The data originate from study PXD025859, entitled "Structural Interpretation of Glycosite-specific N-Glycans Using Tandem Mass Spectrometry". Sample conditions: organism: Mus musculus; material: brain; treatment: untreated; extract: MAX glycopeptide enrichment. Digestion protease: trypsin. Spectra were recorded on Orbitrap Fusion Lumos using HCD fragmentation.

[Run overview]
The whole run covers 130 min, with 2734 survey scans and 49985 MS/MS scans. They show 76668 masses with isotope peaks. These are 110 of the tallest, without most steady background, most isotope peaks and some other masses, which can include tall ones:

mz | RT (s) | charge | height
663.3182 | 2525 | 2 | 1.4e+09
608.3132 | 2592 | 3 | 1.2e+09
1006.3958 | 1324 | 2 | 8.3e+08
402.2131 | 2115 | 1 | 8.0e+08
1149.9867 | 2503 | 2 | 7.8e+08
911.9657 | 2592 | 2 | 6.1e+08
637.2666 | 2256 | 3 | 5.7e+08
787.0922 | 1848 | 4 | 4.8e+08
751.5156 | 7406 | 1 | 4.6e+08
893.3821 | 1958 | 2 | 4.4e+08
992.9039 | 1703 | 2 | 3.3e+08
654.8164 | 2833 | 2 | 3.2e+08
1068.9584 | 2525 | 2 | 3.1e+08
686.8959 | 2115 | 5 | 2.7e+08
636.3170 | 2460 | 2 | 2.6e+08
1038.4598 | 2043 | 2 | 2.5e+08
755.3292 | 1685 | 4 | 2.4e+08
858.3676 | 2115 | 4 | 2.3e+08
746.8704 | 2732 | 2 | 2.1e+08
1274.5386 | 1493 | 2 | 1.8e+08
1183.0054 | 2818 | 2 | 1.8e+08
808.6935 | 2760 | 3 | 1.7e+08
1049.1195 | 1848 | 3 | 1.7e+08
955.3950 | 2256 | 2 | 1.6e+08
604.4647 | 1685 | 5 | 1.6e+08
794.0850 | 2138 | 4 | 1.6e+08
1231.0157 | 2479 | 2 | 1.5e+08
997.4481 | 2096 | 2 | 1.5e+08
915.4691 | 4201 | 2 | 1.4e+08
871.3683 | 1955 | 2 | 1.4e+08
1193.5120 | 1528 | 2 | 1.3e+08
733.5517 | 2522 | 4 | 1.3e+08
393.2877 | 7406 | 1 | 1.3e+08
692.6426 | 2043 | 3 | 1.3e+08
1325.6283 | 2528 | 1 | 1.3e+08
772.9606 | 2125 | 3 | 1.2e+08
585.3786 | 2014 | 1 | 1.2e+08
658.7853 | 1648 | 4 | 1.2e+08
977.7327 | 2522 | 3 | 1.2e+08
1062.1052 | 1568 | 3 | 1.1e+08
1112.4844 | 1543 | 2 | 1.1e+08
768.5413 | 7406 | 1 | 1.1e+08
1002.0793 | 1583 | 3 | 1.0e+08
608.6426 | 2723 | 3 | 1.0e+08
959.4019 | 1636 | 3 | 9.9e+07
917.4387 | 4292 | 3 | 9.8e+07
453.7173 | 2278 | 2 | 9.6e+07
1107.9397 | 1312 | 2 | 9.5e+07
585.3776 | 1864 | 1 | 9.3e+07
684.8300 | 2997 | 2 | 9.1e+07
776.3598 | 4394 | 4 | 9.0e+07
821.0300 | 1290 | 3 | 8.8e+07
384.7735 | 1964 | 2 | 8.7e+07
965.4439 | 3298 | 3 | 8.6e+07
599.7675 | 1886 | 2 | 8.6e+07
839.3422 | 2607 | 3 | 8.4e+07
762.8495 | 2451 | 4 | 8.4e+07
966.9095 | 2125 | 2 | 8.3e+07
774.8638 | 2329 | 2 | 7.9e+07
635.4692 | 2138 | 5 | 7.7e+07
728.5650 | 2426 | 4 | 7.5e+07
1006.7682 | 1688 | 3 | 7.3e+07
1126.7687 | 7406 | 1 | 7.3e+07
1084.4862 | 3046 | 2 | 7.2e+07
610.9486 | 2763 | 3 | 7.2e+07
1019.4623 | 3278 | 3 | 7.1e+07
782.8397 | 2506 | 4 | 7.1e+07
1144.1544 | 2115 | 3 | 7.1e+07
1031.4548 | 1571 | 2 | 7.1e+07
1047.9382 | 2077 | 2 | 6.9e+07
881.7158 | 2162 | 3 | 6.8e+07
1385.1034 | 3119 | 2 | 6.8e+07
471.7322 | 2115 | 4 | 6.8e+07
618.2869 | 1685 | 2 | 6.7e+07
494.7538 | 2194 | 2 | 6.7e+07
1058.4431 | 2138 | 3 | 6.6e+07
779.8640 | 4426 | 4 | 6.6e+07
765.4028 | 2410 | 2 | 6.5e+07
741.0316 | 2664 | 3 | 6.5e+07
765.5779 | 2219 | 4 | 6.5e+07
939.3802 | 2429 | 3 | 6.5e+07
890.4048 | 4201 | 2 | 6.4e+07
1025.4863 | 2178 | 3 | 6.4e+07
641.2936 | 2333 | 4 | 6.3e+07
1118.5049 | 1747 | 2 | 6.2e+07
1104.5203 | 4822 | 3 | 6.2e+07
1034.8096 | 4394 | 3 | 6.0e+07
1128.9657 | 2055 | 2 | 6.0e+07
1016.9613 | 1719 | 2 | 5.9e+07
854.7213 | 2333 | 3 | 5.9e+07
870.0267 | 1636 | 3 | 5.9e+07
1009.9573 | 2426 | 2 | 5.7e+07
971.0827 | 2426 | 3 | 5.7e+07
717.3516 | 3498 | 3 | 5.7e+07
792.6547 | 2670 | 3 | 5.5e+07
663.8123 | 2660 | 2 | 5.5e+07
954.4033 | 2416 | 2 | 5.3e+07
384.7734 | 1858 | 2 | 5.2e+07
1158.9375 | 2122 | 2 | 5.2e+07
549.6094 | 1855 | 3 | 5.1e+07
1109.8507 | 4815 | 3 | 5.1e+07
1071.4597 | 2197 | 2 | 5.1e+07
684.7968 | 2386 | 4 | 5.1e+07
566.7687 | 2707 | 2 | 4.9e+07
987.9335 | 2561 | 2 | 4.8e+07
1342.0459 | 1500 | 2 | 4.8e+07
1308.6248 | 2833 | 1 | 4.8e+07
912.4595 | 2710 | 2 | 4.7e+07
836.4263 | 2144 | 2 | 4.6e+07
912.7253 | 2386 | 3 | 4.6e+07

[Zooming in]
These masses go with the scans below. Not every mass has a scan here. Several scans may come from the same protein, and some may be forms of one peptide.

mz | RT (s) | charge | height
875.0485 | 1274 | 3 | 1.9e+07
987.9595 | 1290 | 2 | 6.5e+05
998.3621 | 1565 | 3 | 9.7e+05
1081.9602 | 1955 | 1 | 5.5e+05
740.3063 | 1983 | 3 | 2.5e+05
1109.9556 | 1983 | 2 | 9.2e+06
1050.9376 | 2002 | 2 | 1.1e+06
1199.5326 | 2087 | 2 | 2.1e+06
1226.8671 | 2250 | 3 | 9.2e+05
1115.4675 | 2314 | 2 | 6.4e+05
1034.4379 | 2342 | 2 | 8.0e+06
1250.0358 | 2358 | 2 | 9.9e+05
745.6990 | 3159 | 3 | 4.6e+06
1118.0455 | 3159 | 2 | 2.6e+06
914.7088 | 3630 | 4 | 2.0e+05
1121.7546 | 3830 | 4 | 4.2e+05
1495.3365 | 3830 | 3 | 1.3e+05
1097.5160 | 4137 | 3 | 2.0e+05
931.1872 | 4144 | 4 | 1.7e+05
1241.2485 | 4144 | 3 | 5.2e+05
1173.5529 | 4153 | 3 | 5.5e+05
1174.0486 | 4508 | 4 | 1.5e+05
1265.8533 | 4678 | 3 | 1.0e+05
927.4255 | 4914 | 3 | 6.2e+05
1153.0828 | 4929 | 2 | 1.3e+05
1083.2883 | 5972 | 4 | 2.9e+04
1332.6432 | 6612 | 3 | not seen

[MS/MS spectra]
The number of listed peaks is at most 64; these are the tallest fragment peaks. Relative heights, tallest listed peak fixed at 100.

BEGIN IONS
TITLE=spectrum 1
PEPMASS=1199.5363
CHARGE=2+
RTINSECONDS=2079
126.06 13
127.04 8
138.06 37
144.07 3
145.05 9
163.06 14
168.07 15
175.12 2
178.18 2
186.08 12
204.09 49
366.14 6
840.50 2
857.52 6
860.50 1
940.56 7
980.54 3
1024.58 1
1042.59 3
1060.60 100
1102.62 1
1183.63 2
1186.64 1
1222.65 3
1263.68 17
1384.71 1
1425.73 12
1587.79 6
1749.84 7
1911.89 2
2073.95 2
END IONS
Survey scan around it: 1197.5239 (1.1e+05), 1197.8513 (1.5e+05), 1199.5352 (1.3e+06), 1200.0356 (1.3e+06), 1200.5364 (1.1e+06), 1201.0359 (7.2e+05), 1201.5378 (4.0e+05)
Possible peptides: not identified

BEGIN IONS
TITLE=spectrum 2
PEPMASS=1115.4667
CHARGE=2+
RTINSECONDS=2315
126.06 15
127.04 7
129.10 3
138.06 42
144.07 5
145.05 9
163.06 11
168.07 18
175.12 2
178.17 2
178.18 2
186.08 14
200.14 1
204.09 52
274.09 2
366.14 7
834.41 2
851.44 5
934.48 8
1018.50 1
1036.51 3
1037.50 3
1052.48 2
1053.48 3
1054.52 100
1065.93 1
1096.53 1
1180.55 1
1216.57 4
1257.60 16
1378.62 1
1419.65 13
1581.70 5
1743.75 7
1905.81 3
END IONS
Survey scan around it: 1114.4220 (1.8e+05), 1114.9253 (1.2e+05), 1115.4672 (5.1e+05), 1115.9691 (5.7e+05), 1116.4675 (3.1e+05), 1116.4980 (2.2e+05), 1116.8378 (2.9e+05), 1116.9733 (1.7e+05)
Possible peptides: unassigned

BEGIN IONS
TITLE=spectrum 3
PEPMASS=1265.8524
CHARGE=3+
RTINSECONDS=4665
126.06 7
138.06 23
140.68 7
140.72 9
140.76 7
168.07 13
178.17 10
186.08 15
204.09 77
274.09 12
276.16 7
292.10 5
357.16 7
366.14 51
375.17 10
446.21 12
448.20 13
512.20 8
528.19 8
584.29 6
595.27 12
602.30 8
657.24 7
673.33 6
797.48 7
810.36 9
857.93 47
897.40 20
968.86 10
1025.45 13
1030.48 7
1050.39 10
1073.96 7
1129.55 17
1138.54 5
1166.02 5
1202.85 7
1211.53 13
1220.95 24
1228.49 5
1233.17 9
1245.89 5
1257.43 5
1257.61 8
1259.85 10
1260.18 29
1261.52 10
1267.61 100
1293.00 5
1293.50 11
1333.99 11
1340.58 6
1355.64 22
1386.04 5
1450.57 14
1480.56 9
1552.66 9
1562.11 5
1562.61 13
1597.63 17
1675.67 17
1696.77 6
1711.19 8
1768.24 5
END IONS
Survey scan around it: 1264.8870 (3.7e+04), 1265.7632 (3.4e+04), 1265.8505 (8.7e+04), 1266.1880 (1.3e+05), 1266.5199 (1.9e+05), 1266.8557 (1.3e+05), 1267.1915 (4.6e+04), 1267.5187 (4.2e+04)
Possible peptides: none found

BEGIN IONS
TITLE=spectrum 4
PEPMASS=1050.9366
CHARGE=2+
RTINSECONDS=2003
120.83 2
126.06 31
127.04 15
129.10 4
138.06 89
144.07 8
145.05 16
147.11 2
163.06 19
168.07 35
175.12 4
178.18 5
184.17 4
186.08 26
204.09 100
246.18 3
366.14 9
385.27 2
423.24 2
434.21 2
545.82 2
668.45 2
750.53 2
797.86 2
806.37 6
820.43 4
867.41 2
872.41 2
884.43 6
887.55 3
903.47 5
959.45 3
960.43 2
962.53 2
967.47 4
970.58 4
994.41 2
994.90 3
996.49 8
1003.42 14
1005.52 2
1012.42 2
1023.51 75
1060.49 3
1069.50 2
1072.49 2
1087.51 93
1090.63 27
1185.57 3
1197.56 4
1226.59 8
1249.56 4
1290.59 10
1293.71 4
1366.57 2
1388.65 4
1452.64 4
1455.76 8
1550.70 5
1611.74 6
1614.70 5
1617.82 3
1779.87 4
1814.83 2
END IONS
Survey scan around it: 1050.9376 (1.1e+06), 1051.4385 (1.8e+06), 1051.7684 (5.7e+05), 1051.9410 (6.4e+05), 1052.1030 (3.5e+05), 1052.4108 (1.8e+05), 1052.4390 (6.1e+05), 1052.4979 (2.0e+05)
Possible peptides:
* M[Oxidation]SN[Glycan:HexNAc2Hex5]ITFR - 0.90
Protein: Prenylcysteine oxidase 1 (Pcyox1, Q9CQF9)
What each peak is:
204.09 ox HexNAc
1087.51 Y1
138.06 ox HexNAc fragment
168.07 ox HexNAc-2H2O
186.08 ox HexNAc-H2O
1290.59 Y2
366.14 ox HexHexNAc
144.07 ox HexNAc fragment
884.43 Y0
1614.70 Y4
175.12 y1
1452.64 Y3
423.24 y3

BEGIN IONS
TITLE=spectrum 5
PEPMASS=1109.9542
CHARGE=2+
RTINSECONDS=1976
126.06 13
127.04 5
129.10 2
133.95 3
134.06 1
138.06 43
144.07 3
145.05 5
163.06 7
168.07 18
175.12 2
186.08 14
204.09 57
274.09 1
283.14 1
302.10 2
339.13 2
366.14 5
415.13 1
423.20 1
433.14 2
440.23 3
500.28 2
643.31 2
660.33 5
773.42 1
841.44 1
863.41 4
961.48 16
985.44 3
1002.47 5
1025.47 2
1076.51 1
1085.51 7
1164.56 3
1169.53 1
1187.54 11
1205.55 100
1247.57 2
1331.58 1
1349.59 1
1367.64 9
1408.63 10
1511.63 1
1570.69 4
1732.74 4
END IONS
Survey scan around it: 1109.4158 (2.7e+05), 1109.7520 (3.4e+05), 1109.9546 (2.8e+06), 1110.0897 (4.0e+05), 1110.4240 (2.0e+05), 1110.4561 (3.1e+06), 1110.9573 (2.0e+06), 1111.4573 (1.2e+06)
Possible peptides:
* EDGMLPAN[Glycan:HexNAc2Hex5]R - 0.90
Protein: Neuronal cell adhesion molecule (Nrcam, Q810U4)
What each peak is:
1205.55 Y1
204.09 ox HexNAc
138.06 ox HexNAc fragment
168.07 ox HexNAc-2H2O
186.08 ox HexNAc-H2O
1408.63 Y2
366.14 ox HexHexNAc
1002.47 Y0
1732.74 Y4
1570.69 Y3
144.07 ox HexNAc fragment
440.23 y4-NH3
302.10 b3
175.12 y1
433.14 b4
283.14 internal PAN
415.13 b4-H2O

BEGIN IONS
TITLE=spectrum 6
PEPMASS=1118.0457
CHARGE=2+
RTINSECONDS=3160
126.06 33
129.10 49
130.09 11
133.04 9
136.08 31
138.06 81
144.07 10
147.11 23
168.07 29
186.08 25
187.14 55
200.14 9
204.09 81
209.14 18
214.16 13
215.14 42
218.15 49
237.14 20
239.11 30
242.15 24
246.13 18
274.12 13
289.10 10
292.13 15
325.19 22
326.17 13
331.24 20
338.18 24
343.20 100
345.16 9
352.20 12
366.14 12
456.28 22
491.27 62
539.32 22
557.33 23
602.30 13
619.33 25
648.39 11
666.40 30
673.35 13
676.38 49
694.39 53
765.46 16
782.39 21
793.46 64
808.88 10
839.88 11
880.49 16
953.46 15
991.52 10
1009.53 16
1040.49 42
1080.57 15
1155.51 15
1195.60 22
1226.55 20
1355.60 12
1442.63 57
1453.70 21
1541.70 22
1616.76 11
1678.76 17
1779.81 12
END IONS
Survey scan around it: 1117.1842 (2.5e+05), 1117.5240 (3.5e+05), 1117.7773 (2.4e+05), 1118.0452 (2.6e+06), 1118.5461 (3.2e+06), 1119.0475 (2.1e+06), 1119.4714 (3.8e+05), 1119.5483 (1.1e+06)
Possible peptides:
* TLQITHVSEADSGNYQC[Carbamidomethyl]IAK - 0.99
Protein: Neuronal cell adhesion molecule (Nrcam, Q810U4)
What each peak is:
343.20 b3
793.46 b7
491.27 y4
1442.63 y13
187.14 a2
694.39 b6
129.10 y1-H2O
218.15 y2
676.38 b6-H2O
215.14 b2
1040.49 y9
136.08 imm. Y
666.40 a6
239.11 internal TH
619.33 y5
338.18 internal THV
242.15 internal LQ
147.11 y1
557.33 b5
539.32 b5-H2O
1195.60 b11
325.19 b3-H2O
1541.70 y14
456.28 b4
1453.70 b14
782.39 y6
237.14 internal HV
1226.55 y11
331.24 y3
246.13 internal C[Carbamidomethyl]I-CO
209.14 internal HV-CO
1678.76 y15
880.49 b8
1009.53 b9
765.46 a7
1155.51 y10
1080.57 b10
953.46 y8
292.13 internal YQ
602.30 y5-NH3
326.17 b3-NH3
274.12 internal C[Carbamidomethyl]I
214.16 internal LQ-CO
352.20 internal ITH
1355.60 y12
1779.81 y16
130.09 y1-NH3
1616.76 b15
839.88 y15²⁺
808.88 b15²⁺
991.52 b9-H2O
289.10 internal QC[Carbamidomethyl]
345.16 internal C[Carbamidomethyl]IA
133.04 imm. C(cam)
200.14 y2-H2O

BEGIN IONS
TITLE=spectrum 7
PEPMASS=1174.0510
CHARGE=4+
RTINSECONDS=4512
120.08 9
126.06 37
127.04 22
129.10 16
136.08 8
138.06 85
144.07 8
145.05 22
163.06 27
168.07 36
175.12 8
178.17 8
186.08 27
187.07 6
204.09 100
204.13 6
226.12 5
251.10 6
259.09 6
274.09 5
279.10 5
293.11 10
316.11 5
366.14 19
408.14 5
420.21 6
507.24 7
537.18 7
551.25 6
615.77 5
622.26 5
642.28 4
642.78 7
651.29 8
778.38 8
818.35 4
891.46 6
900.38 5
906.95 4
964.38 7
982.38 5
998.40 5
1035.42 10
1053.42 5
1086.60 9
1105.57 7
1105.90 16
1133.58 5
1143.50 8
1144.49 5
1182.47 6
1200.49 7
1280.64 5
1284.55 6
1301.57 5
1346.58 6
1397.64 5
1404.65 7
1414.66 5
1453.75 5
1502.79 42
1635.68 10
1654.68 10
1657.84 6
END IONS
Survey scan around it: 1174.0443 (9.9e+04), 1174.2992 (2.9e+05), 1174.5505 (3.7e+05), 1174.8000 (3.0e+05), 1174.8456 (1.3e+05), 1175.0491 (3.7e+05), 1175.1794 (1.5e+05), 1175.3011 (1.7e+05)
Possible peptides: unassigned

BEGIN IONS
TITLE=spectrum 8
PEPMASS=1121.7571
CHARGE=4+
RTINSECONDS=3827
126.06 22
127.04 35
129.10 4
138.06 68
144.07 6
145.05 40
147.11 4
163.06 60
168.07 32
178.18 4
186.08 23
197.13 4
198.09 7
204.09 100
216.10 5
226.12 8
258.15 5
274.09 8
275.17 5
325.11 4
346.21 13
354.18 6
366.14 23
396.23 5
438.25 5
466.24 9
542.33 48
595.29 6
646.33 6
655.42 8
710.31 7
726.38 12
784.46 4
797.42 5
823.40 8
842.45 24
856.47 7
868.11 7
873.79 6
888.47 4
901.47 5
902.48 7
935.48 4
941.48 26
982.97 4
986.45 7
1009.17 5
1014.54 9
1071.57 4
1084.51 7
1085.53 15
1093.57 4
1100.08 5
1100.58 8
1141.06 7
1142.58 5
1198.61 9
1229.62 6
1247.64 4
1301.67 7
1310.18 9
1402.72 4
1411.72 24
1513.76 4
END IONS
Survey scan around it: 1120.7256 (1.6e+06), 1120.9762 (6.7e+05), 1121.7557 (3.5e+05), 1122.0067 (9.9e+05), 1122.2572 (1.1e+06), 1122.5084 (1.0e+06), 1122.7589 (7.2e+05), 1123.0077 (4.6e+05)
Possible peptides:
* GSALHEDIYVLHDN[Glycan:HexNAc2Hex9]GTLEIPVAQK - 0.90
Protein: Neuronal cell adhesion molecule (Nrcam, Q810U4)
What each peak is:
204.09 ox HexNAc
138.06 ox HexNAc fragment
542.33 y5
168.07 ox HexNAc-2H2O
941.48 Y1³⁺
1411.72 Y1²⁺
186.08 ox HexNAc-H2O
366.14 ox HexHexNAc
1085.53 b10
346.21 y3
1198.61 b11
1310.18 Y0²⁺
466.24 b5
655.42 y6
823.40 b8
198.09 b3-H2O
710.31 b7
986.45 b9
873.79 Y0³⁺
595.29 b6
144.07 ox HexNAc fragment
1009.17 Y2³⁺
258.15 y2-NH3
275.17 y2
396.23 internal PVAQ
216.10 b3
438.25 a5
784.46 y7
147.11 y1
197.13 internal PV
129.10 y1-H2O
982.97 b18²⁺

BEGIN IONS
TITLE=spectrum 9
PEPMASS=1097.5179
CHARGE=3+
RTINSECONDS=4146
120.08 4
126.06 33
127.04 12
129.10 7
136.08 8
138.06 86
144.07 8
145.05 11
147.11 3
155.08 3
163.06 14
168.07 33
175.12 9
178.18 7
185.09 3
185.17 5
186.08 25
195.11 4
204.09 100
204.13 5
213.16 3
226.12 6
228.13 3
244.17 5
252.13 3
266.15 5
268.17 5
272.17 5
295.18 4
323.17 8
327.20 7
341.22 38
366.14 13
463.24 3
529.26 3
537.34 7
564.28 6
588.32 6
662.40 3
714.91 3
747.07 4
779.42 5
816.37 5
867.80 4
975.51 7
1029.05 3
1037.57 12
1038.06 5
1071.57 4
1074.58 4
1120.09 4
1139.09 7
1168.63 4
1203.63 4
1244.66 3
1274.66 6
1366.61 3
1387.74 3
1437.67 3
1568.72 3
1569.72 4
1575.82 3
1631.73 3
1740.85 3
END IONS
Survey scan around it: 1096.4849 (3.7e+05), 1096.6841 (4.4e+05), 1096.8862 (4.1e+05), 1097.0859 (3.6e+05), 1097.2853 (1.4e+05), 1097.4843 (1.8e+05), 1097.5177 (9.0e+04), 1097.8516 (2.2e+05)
Possible peptides: unknown

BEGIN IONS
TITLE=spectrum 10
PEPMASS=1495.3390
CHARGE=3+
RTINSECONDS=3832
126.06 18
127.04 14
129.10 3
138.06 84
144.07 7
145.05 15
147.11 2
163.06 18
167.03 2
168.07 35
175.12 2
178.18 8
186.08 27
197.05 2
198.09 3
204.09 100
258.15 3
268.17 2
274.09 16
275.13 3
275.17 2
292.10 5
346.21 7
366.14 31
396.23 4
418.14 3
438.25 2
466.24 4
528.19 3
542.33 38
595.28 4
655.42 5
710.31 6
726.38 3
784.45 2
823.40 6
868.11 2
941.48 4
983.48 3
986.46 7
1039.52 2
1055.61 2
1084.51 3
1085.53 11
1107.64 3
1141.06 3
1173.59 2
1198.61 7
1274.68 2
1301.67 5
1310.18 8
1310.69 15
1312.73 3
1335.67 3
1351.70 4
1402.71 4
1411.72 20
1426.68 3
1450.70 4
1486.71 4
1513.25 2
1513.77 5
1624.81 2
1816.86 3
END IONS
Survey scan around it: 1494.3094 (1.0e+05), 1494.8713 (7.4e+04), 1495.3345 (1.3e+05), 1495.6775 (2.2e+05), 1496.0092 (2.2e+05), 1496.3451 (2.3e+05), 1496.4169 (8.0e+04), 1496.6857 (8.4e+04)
Possible peptides:
* GSALHEDIYVLHDNGTLEIPVAQK with an N-glycan of about 1865 Da, composition not settled - 0.90
Protein: Neuronal cell adhesion molecule (Nrcam, Q810U4)
What each peak is:
204.09 ox HexNAc
138.06 ox HexNAc fragment
542.33 y5
168.07 ox HexNAc-2H2O
366.14 ox HexHexNAc
186.08 ox HexNAc-H2O
1411.72 Y1²⁺
1310.69 Y0²⁺ 13C
1085.53 b10
1310.18 Y0²⁺
346.21 y3
1198.61 b11
144.07 ox HexNAc fragment
986.46 b9
823.40 b8
710.31 b7
655.42 y6
1513.77 Y2²⁺ 13C
466.24 b5
941.48 Y1³⁺
1450.70 b13
595.28 b6
396.23 internal PVAQ
528.19 ox Hex2HexNAc
129.10 y1-H2O
258.15 y2-NH3
1335.67 b12
198.09 b3-H2O
275.17 y2
1055.61 y10
1039.52 b19²⁺
1513.25 Y2²⁺
438.25 a5
784.45 y7
268.17 internal PVA
147.11 y1

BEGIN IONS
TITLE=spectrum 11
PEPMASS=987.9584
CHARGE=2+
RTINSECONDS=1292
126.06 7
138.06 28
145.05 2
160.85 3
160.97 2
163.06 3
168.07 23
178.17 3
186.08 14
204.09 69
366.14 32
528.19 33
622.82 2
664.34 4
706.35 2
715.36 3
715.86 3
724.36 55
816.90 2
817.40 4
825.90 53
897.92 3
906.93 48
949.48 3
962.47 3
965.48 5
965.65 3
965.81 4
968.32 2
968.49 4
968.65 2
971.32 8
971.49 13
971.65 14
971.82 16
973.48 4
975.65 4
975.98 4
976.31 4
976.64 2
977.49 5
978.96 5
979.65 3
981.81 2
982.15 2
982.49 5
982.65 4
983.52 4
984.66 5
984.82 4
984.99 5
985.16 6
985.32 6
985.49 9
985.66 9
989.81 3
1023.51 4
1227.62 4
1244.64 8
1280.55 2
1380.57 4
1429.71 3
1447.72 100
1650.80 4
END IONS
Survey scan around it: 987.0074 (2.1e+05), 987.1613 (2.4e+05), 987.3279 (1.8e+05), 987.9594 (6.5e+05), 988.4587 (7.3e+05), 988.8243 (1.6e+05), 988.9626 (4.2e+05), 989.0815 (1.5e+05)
Possible peptides: none found

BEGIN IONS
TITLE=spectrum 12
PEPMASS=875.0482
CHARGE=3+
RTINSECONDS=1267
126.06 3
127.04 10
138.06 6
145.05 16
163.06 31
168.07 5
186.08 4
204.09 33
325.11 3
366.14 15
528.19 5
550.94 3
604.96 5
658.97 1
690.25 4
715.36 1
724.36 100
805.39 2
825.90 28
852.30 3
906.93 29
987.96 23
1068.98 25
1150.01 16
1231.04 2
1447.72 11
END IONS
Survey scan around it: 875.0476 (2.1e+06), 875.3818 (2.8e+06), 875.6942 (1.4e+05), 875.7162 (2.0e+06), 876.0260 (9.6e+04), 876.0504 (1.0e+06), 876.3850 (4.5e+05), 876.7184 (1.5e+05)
Possible peptides: none found

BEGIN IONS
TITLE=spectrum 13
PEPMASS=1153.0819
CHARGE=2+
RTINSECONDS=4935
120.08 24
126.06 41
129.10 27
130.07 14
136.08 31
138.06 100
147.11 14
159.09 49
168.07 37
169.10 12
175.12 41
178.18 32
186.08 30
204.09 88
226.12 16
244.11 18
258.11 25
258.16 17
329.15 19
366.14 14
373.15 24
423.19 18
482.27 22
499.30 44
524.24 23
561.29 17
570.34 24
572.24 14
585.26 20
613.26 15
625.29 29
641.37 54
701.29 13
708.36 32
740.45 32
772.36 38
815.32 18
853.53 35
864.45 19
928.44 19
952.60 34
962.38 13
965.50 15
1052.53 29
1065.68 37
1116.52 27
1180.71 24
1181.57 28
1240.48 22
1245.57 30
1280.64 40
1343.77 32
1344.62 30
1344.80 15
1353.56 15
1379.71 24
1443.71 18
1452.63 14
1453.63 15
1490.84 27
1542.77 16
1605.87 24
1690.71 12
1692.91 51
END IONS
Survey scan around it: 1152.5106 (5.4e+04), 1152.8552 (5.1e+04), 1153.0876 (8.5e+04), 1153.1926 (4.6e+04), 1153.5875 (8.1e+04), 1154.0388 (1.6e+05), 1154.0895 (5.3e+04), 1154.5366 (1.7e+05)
Possible peptides:
* TGSETHSDFYDIVLVAAPLNR - 0.99
Protein: Prenylcysteine oxidase 1 (Pcyox1, Q9CQF9)
What each peak is:
641.37 y6
1692.91 y15
499.30 y4
175.12 y1
1065.68 y10
853.53 y8
952.60 y9
740.45 y7
1343.77 y12
136.08 imm. Y
1490.84 y13
1180.71 y11
120.08 imm. F
570.34 y5
1605.87 y14
1240.48 b11
482.27 y4-NH3
585.26 a6
815.32 b8
1453.63 b13 13C
613.26 b6
1353.56 b12
1452.63 b13
962.38 b9
Likely co-fragmented peptide: WGEAGAEYVVESTGVFTTM[Oxidation]EK (2+, m/z 1154.03): y1 147.11, b2 244.11, b3 373.15, y3 423.19, y4 524.24, b6 572.24, y5 625.29, b7 701.29, y6 772.36, y8 928.44, y10 1116.52, y11 1245.57, y13 1443.71

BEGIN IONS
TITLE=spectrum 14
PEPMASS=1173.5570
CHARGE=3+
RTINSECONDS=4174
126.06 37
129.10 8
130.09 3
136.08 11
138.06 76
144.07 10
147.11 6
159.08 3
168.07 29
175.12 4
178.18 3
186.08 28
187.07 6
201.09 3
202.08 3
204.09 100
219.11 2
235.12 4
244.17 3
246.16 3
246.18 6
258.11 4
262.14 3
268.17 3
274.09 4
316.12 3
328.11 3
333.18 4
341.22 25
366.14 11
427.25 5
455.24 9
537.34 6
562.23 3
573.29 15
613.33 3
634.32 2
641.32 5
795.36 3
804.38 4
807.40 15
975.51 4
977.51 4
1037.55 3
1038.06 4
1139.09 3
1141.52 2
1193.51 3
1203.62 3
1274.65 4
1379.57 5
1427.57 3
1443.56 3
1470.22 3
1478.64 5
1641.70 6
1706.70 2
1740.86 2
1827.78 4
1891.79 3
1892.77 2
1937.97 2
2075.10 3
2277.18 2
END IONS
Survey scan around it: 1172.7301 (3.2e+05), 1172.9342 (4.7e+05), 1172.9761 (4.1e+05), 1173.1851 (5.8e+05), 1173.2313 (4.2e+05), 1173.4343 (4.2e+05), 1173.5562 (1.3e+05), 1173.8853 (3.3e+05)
Possible peptides:
* VSVVNSTLAEVHWDPVPPK carrying about 1445 Da of N-glycan of unsettled composition - 0.90
Protein: Neuronal cell adhesion molecule (Nrcam, Q810U4)
What each peak is:
204.09 ox HexNAc
138.06 ox HexNAc fragment
168.07 ox HexNAc-2H2O
186.08 ox HexNAc-H2O
341.22 y3
366.14 ox HexHexNAc
144.07 ox HexNAc fragment
129.10 y1-H2O
147.11 y1
537.34 y5
975.51 y8
1038.06 Y0²⁺ 13C
1274.65 y11
268.17 b3-H2O
1139.09 Y1²⁺
130.09 y1-NH3
244.17 y2
1203.62 y10
1037.55 Y0²⁺
202.08 internal NS
201.09 internal AE
2277.18 Y1

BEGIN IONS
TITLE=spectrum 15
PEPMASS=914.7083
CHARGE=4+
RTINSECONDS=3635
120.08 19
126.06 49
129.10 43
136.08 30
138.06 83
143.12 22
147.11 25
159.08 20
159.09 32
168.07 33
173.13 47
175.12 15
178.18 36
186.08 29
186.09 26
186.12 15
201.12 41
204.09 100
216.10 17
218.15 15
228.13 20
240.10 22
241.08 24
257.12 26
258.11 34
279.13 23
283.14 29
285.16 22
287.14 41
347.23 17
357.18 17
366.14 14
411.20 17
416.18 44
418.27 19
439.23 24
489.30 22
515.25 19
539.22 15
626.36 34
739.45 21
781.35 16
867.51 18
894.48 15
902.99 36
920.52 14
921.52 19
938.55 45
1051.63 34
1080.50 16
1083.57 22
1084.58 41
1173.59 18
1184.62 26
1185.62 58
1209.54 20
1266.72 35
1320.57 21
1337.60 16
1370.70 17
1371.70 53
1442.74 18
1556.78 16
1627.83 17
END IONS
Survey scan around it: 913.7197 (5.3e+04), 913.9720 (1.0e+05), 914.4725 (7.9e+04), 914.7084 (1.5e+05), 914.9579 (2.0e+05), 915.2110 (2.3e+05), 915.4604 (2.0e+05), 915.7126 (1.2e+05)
Possible peptides:
* TGQEVQEEAVEIHSEGQPGQQQSQLAQLHASLAK - 0.90
Protein: Nuclear mitotic apparatus protein 1 (Numa1, E9Q7G0)
What each peak is:
938.55 y9
416.18 b4
129.10 y1-H2O
287.14 b3
201.12 y2-NH3
902.99 y17²⁺
1266.72 y12
626.36 y6
1051.63 y10
283.14 internal GQP
147.11 y1
489.30 y5
739.45 y7
159.08 b2
418.27 y4
515.25 b5
921.52 y9-NH3
1442.74 y27²⁺
867.51 y8
357.18 internal QEV
411.20 internal QPGQ
894.48 y17-NH3²⁺
218.15 y2
Likely co-fragmented peptide: TVAGGAWTYNTTSAVTVK (2+, m/z 913.97): y3 347.23, y10 1083.57, y11 1184.62, y12 1370.70

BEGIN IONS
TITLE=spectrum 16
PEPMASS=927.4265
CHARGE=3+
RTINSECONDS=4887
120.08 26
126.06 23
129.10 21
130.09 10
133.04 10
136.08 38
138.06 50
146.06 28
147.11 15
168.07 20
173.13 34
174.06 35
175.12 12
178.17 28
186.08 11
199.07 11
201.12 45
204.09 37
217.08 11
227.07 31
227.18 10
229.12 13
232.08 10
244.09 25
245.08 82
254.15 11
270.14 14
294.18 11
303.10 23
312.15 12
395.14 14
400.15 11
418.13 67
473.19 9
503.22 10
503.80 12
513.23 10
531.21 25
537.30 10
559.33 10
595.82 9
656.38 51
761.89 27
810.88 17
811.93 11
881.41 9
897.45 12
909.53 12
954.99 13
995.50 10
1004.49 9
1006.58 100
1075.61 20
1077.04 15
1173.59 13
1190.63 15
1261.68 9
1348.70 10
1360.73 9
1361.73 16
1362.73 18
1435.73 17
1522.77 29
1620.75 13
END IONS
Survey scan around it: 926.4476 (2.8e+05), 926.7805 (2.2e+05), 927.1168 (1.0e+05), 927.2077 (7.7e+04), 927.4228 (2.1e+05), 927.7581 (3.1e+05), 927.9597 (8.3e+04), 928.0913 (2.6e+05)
Possible peptides: none found

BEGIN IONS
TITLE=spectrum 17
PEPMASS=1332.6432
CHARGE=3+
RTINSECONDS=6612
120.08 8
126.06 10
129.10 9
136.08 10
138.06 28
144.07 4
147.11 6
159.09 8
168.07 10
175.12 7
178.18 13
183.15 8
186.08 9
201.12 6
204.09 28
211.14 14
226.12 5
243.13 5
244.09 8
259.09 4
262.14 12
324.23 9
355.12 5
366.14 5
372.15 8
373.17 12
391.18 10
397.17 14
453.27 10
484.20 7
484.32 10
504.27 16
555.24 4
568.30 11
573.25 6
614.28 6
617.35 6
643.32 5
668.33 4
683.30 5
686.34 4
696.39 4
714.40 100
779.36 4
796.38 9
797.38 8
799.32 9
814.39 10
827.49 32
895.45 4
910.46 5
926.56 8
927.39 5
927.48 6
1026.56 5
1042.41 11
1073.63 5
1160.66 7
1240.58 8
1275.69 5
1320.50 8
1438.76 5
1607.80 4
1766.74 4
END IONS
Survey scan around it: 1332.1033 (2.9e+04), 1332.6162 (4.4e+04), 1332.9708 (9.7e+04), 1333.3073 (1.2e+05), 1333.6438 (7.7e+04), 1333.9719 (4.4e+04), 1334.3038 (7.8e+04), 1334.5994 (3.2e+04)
Possible peptides:
* ISIENEQLVVGSC[Carbamidomethyl]SPPSDSWEQDYDSFVLPLLEDK - 0.90
Protein: Twinfilin-1 (Twf1, Q91YR1)
What each peak is:
714.40 y6
827.49 y7
504.27 y4
397.17 internal PPSD
211.14 internal LP
262.14 y2
373.17 y3-H2O
568.30 internal PLLED
814.39 b7
136.08 imm. Y
391.18 y3
453.27 internal PLLE
324.23 internal LPL
796.38 b7-H2O
129.10 y1-H2O
183.15 internal LP-CO
159.09 imm. W
1240.58 y21²⁺
244.09 internal EN
926.56 y8
797.38 b7-NH3
120.08 imm. F
372.15 internal NEQ
1160.66 y10
484.20 internal PPSDS
927.48 b8
147.11 y1
617.35 y5
201.12 b2
1438.76 y12
1275.69 y11
910.46 b8-NH3
243.13 internal IE
1073.63 y9
686.34 b6
696.39 y6-H2O
668.33 b6-H2O

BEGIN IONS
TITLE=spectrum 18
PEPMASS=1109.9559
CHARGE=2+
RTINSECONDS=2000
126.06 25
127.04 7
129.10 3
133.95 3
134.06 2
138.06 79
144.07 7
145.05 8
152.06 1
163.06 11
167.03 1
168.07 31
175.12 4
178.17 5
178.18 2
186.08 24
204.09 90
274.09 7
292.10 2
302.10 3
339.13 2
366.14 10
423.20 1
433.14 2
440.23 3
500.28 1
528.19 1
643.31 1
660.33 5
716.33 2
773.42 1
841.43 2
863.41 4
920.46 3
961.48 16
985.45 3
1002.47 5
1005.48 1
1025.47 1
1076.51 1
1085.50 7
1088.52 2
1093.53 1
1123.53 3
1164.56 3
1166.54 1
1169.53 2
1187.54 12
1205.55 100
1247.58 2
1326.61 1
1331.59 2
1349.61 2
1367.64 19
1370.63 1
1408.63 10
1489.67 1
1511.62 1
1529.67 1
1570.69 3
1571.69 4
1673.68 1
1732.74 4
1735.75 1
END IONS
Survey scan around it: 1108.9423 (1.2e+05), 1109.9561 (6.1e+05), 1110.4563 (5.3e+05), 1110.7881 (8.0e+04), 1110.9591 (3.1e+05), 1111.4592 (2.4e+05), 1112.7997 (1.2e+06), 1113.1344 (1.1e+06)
Possible peptides:
* EDGMLPANR plus an N-glycan near 1216 Da; its composition is open - 0.90
Protein: Neuronal cell adhesion molecule (Nrcam, Q810U4)
What each peak is:
1205.55 Y1
204.09 ox HexNAc
138.06 ox HexNAc fragment
168.07 ox HexNAc-2H2O
186.08 ox HexNAc-H2O
366.14 ox HexHexNAc
1408.63 Y2
144.07 ox HexNAc fragment
1002.47 Y0
175.12 y1
1732.74 Y4
1571.69 Y3 13C
1570.69 Y3
302.10 b3
440.23 y4-NH3
433.14 b4
528.19 ox Hex2HexNAc

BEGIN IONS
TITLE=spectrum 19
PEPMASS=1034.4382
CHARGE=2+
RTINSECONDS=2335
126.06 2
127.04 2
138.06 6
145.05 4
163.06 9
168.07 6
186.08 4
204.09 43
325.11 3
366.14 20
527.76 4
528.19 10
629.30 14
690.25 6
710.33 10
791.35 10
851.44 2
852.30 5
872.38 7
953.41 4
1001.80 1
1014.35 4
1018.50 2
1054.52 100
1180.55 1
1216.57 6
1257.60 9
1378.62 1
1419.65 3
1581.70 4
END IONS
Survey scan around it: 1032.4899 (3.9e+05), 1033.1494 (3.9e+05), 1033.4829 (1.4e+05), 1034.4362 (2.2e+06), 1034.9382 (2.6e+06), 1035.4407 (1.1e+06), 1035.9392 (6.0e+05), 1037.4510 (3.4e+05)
Possible peptides: none found

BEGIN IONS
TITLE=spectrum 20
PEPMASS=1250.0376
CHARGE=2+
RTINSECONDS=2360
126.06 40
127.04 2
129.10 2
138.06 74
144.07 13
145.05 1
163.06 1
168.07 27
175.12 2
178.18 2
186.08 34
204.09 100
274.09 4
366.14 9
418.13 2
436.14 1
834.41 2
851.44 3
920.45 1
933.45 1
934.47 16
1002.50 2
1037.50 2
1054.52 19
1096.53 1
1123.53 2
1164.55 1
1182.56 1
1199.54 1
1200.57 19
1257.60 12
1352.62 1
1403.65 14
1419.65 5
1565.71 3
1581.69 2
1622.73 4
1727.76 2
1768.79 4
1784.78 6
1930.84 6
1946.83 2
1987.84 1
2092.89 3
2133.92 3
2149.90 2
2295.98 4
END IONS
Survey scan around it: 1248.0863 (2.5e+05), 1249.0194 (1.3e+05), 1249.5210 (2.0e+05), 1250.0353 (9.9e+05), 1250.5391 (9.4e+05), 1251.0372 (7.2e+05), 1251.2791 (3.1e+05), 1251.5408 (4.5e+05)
Possible peptides: unidentified

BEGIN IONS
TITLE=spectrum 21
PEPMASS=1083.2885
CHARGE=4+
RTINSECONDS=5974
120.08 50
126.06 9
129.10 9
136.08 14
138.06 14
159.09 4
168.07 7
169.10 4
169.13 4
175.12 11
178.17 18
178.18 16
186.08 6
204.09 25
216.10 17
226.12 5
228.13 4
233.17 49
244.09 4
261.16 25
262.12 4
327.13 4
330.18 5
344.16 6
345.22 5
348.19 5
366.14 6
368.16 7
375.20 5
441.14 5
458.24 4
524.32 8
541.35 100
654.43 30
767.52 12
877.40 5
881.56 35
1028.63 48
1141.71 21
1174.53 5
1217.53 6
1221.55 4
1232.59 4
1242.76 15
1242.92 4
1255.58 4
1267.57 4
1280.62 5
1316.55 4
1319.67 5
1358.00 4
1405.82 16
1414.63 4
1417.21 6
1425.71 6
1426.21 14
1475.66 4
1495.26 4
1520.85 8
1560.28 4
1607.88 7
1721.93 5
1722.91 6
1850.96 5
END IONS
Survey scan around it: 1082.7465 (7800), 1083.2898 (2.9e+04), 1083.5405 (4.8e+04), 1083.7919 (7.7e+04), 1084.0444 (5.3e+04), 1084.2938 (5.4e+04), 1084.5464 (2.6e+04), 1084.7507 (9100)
Possible peptides:
* LFSQQGYFLQMHPDGTIDGTKDENSDYTLFNLIPVGLR - 0.99
Protein: Fibroblast growth factor 12 (Fgf12, P61329)
What each peak is:
541.35 y5
120.08 imm. F
233.17 a2
1028.63 y9
881.56 y8
654.43 y6
261.16 b2
1141.71 y10
216.10 internal SQ
1405.82 y12
1242.76 y11
1426.21 y26²⁺ 13C
136.08 imm. Y
767.52 y7
175.12 y1
1520.85 y13
524.32 y5-NH3
1607.88 y14
368.16 internal GYF
344.16 internal SQQ
1417.21 y26-NH3²⁺
1425.71 y26²⁺
348.19 b3
345.22 y3
1319.67 y24²⁺
1850.96 y16
375.20 internal LFN
1721.93 y15
330.18 b3-H2O
228.13 internal NL
262.12 internal FN
458.24 b4-H2O
244.09 internal EN

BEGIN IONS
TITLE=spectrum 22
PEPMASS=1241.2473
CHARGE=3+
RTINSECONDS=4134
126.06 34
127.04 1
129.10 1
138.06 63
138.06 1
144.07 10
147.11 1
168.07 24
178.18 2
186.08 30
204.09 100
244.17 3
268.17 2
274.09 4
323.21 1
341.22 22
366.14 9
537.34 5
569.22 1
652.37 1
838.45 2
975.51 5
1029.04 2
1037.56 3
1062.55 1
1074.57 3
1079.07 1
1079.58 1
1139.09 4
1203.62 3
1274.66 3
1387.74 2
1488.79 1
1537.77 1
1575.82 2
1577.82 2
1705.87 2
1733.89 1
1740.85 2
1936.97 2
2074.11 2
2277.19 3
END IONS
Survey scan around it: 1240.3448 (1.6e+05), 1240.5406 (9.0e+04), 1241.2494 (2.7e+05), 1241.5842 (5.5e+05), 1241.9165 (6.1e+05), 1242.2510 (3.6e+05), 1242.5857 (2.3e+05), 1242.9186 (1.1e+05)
Possible peptides:
* VSVVNSTLAEVHWDPVPPK carrying about 1648 Da of N-glycan of unsettled composition - 0.90
Protein: Neuronal cell adhesion molecule (Nrcam, Q810U4)
What each peak is:
204.09 ox HexNAc
138.06 ox HexNAc fragment
186.08 ox HexNAc-H2O
168.07 ox HexNAc-2H2O
341.22 y3
144.07 ox HexNAc fragment
366.14 ox HexHexNAc
537.34 y5
975.51 y8
1139.09 Y1²⁺
1274.66 y11
1037.56 Y0²⁺
1203.62 y10
244.17 y2
1074.57 y9
2277.19 Y1
268.17 b3-H2O
1387.74 y12
838.45 y7
2074.11 Y0
1575.82 y14
1733.89 b16
652.37 y6
1488.79 y13
129.10 y1-H2O
1537.77 b14
147.11 y1
323.21 y3-H2O

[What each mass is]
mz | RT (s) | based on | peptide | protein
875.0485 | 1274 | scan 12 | unlabelled | -
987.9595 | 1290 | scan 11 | unlabelled | -
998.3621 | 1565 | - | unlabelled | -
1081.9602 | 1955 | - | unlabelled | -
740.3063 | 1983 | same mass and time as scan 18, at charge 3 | EDGMLPANR plus an N-glycan near 1216 Da; its composition is open | Nrcam
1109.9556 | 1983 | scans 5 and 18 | EDGMLPAN[Glycan:HexNAc2Hex5]R | Nrcam
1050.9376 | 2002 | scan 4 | M[Oxidation]SN[Glycan:HexNAc2Hex5]ITFR | Pcyox1
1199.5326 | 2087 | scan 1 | unlabelled | -
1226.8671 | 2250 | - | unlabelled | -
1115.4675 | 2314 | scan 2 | unlabelled | -
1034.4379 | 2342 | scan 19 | unlabelled | -
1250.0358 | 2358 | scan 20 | unlabelled | -
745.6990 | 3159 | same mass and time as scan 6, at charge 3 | TLQITHVSEADSGNYQC[Carbamidomethyl]IAK | Nrcam
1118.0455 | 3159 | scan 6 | TLQITHVSEADSGNYQC[Carbamidomethyl]IAK | Nrcam
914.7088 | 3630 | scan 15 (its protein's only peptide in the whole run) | TGQEVQEEAVEIHSEGQPGQQQSQLAQLHASLAK | Numa1 (rests on one peptide)
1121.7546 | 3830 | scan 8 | GSALHEDIYVLHDN[Glycan:HexNAc2Hex9]GTLEIPVAQK | Nrcam
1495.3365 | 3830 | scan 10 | GSALHEDIYVLHDNGTLEIPVAQK carrying about 1865 Da of N-glycan of unsettled composition | Nrcam
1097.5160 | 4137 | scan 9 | unlabelled | -
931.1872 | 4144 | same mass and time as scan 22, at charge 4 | VSVVNSTLAEVHWDPVPPK carrying about 1648 Da of N-glycan of unsettled composition | Nrcam
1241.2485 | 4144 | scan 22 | VSVVNSTLAEVHWDPVPPK, glycosylated (about 1648 Da of glycan, composition uncertain) | Nrcam
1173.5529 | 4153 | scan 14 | VSVVNSTLAEVHWDPVPPK with an N-glycan of about 1445 Da, composition not settled | Nrcam
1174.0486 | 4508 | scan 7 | unlabelled | -
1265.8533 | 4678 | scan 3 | unlabelled | -
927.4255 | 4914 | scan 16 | unlabelled | -
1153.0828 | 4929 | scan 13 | TGSETHSDFYDIVLVAAPLNR | Pcyox1
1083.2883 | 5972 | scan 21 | LFSQQGYFLQMHPDGTIDGTKDENSDYTLFNLIPVGLR | Fgf12
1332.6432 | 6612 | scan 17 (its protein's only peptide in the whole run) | ISIENEQLVVGSC[Carbamidomethyl]SPPSDSWEQDYDSFVLPLLEDK | Twf1 (rests on one peptide)

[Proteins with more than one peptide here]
- Scans 4 and 13: 2 peptides of Prenylcysteine oxidase 1 (Pcyox1, Q9CQF9). These scans cover residues 299-319 and 321-327 of its 505 residues.
- Scans 5, 6, 8, 10, 14, 18 and 22: 4 peptides of Neuronal cell adhesion molecule (Nrcam, Q810U4). These scans cover residues 301-309, 318-337, 488-511 and 848-866 of its 1256 residues.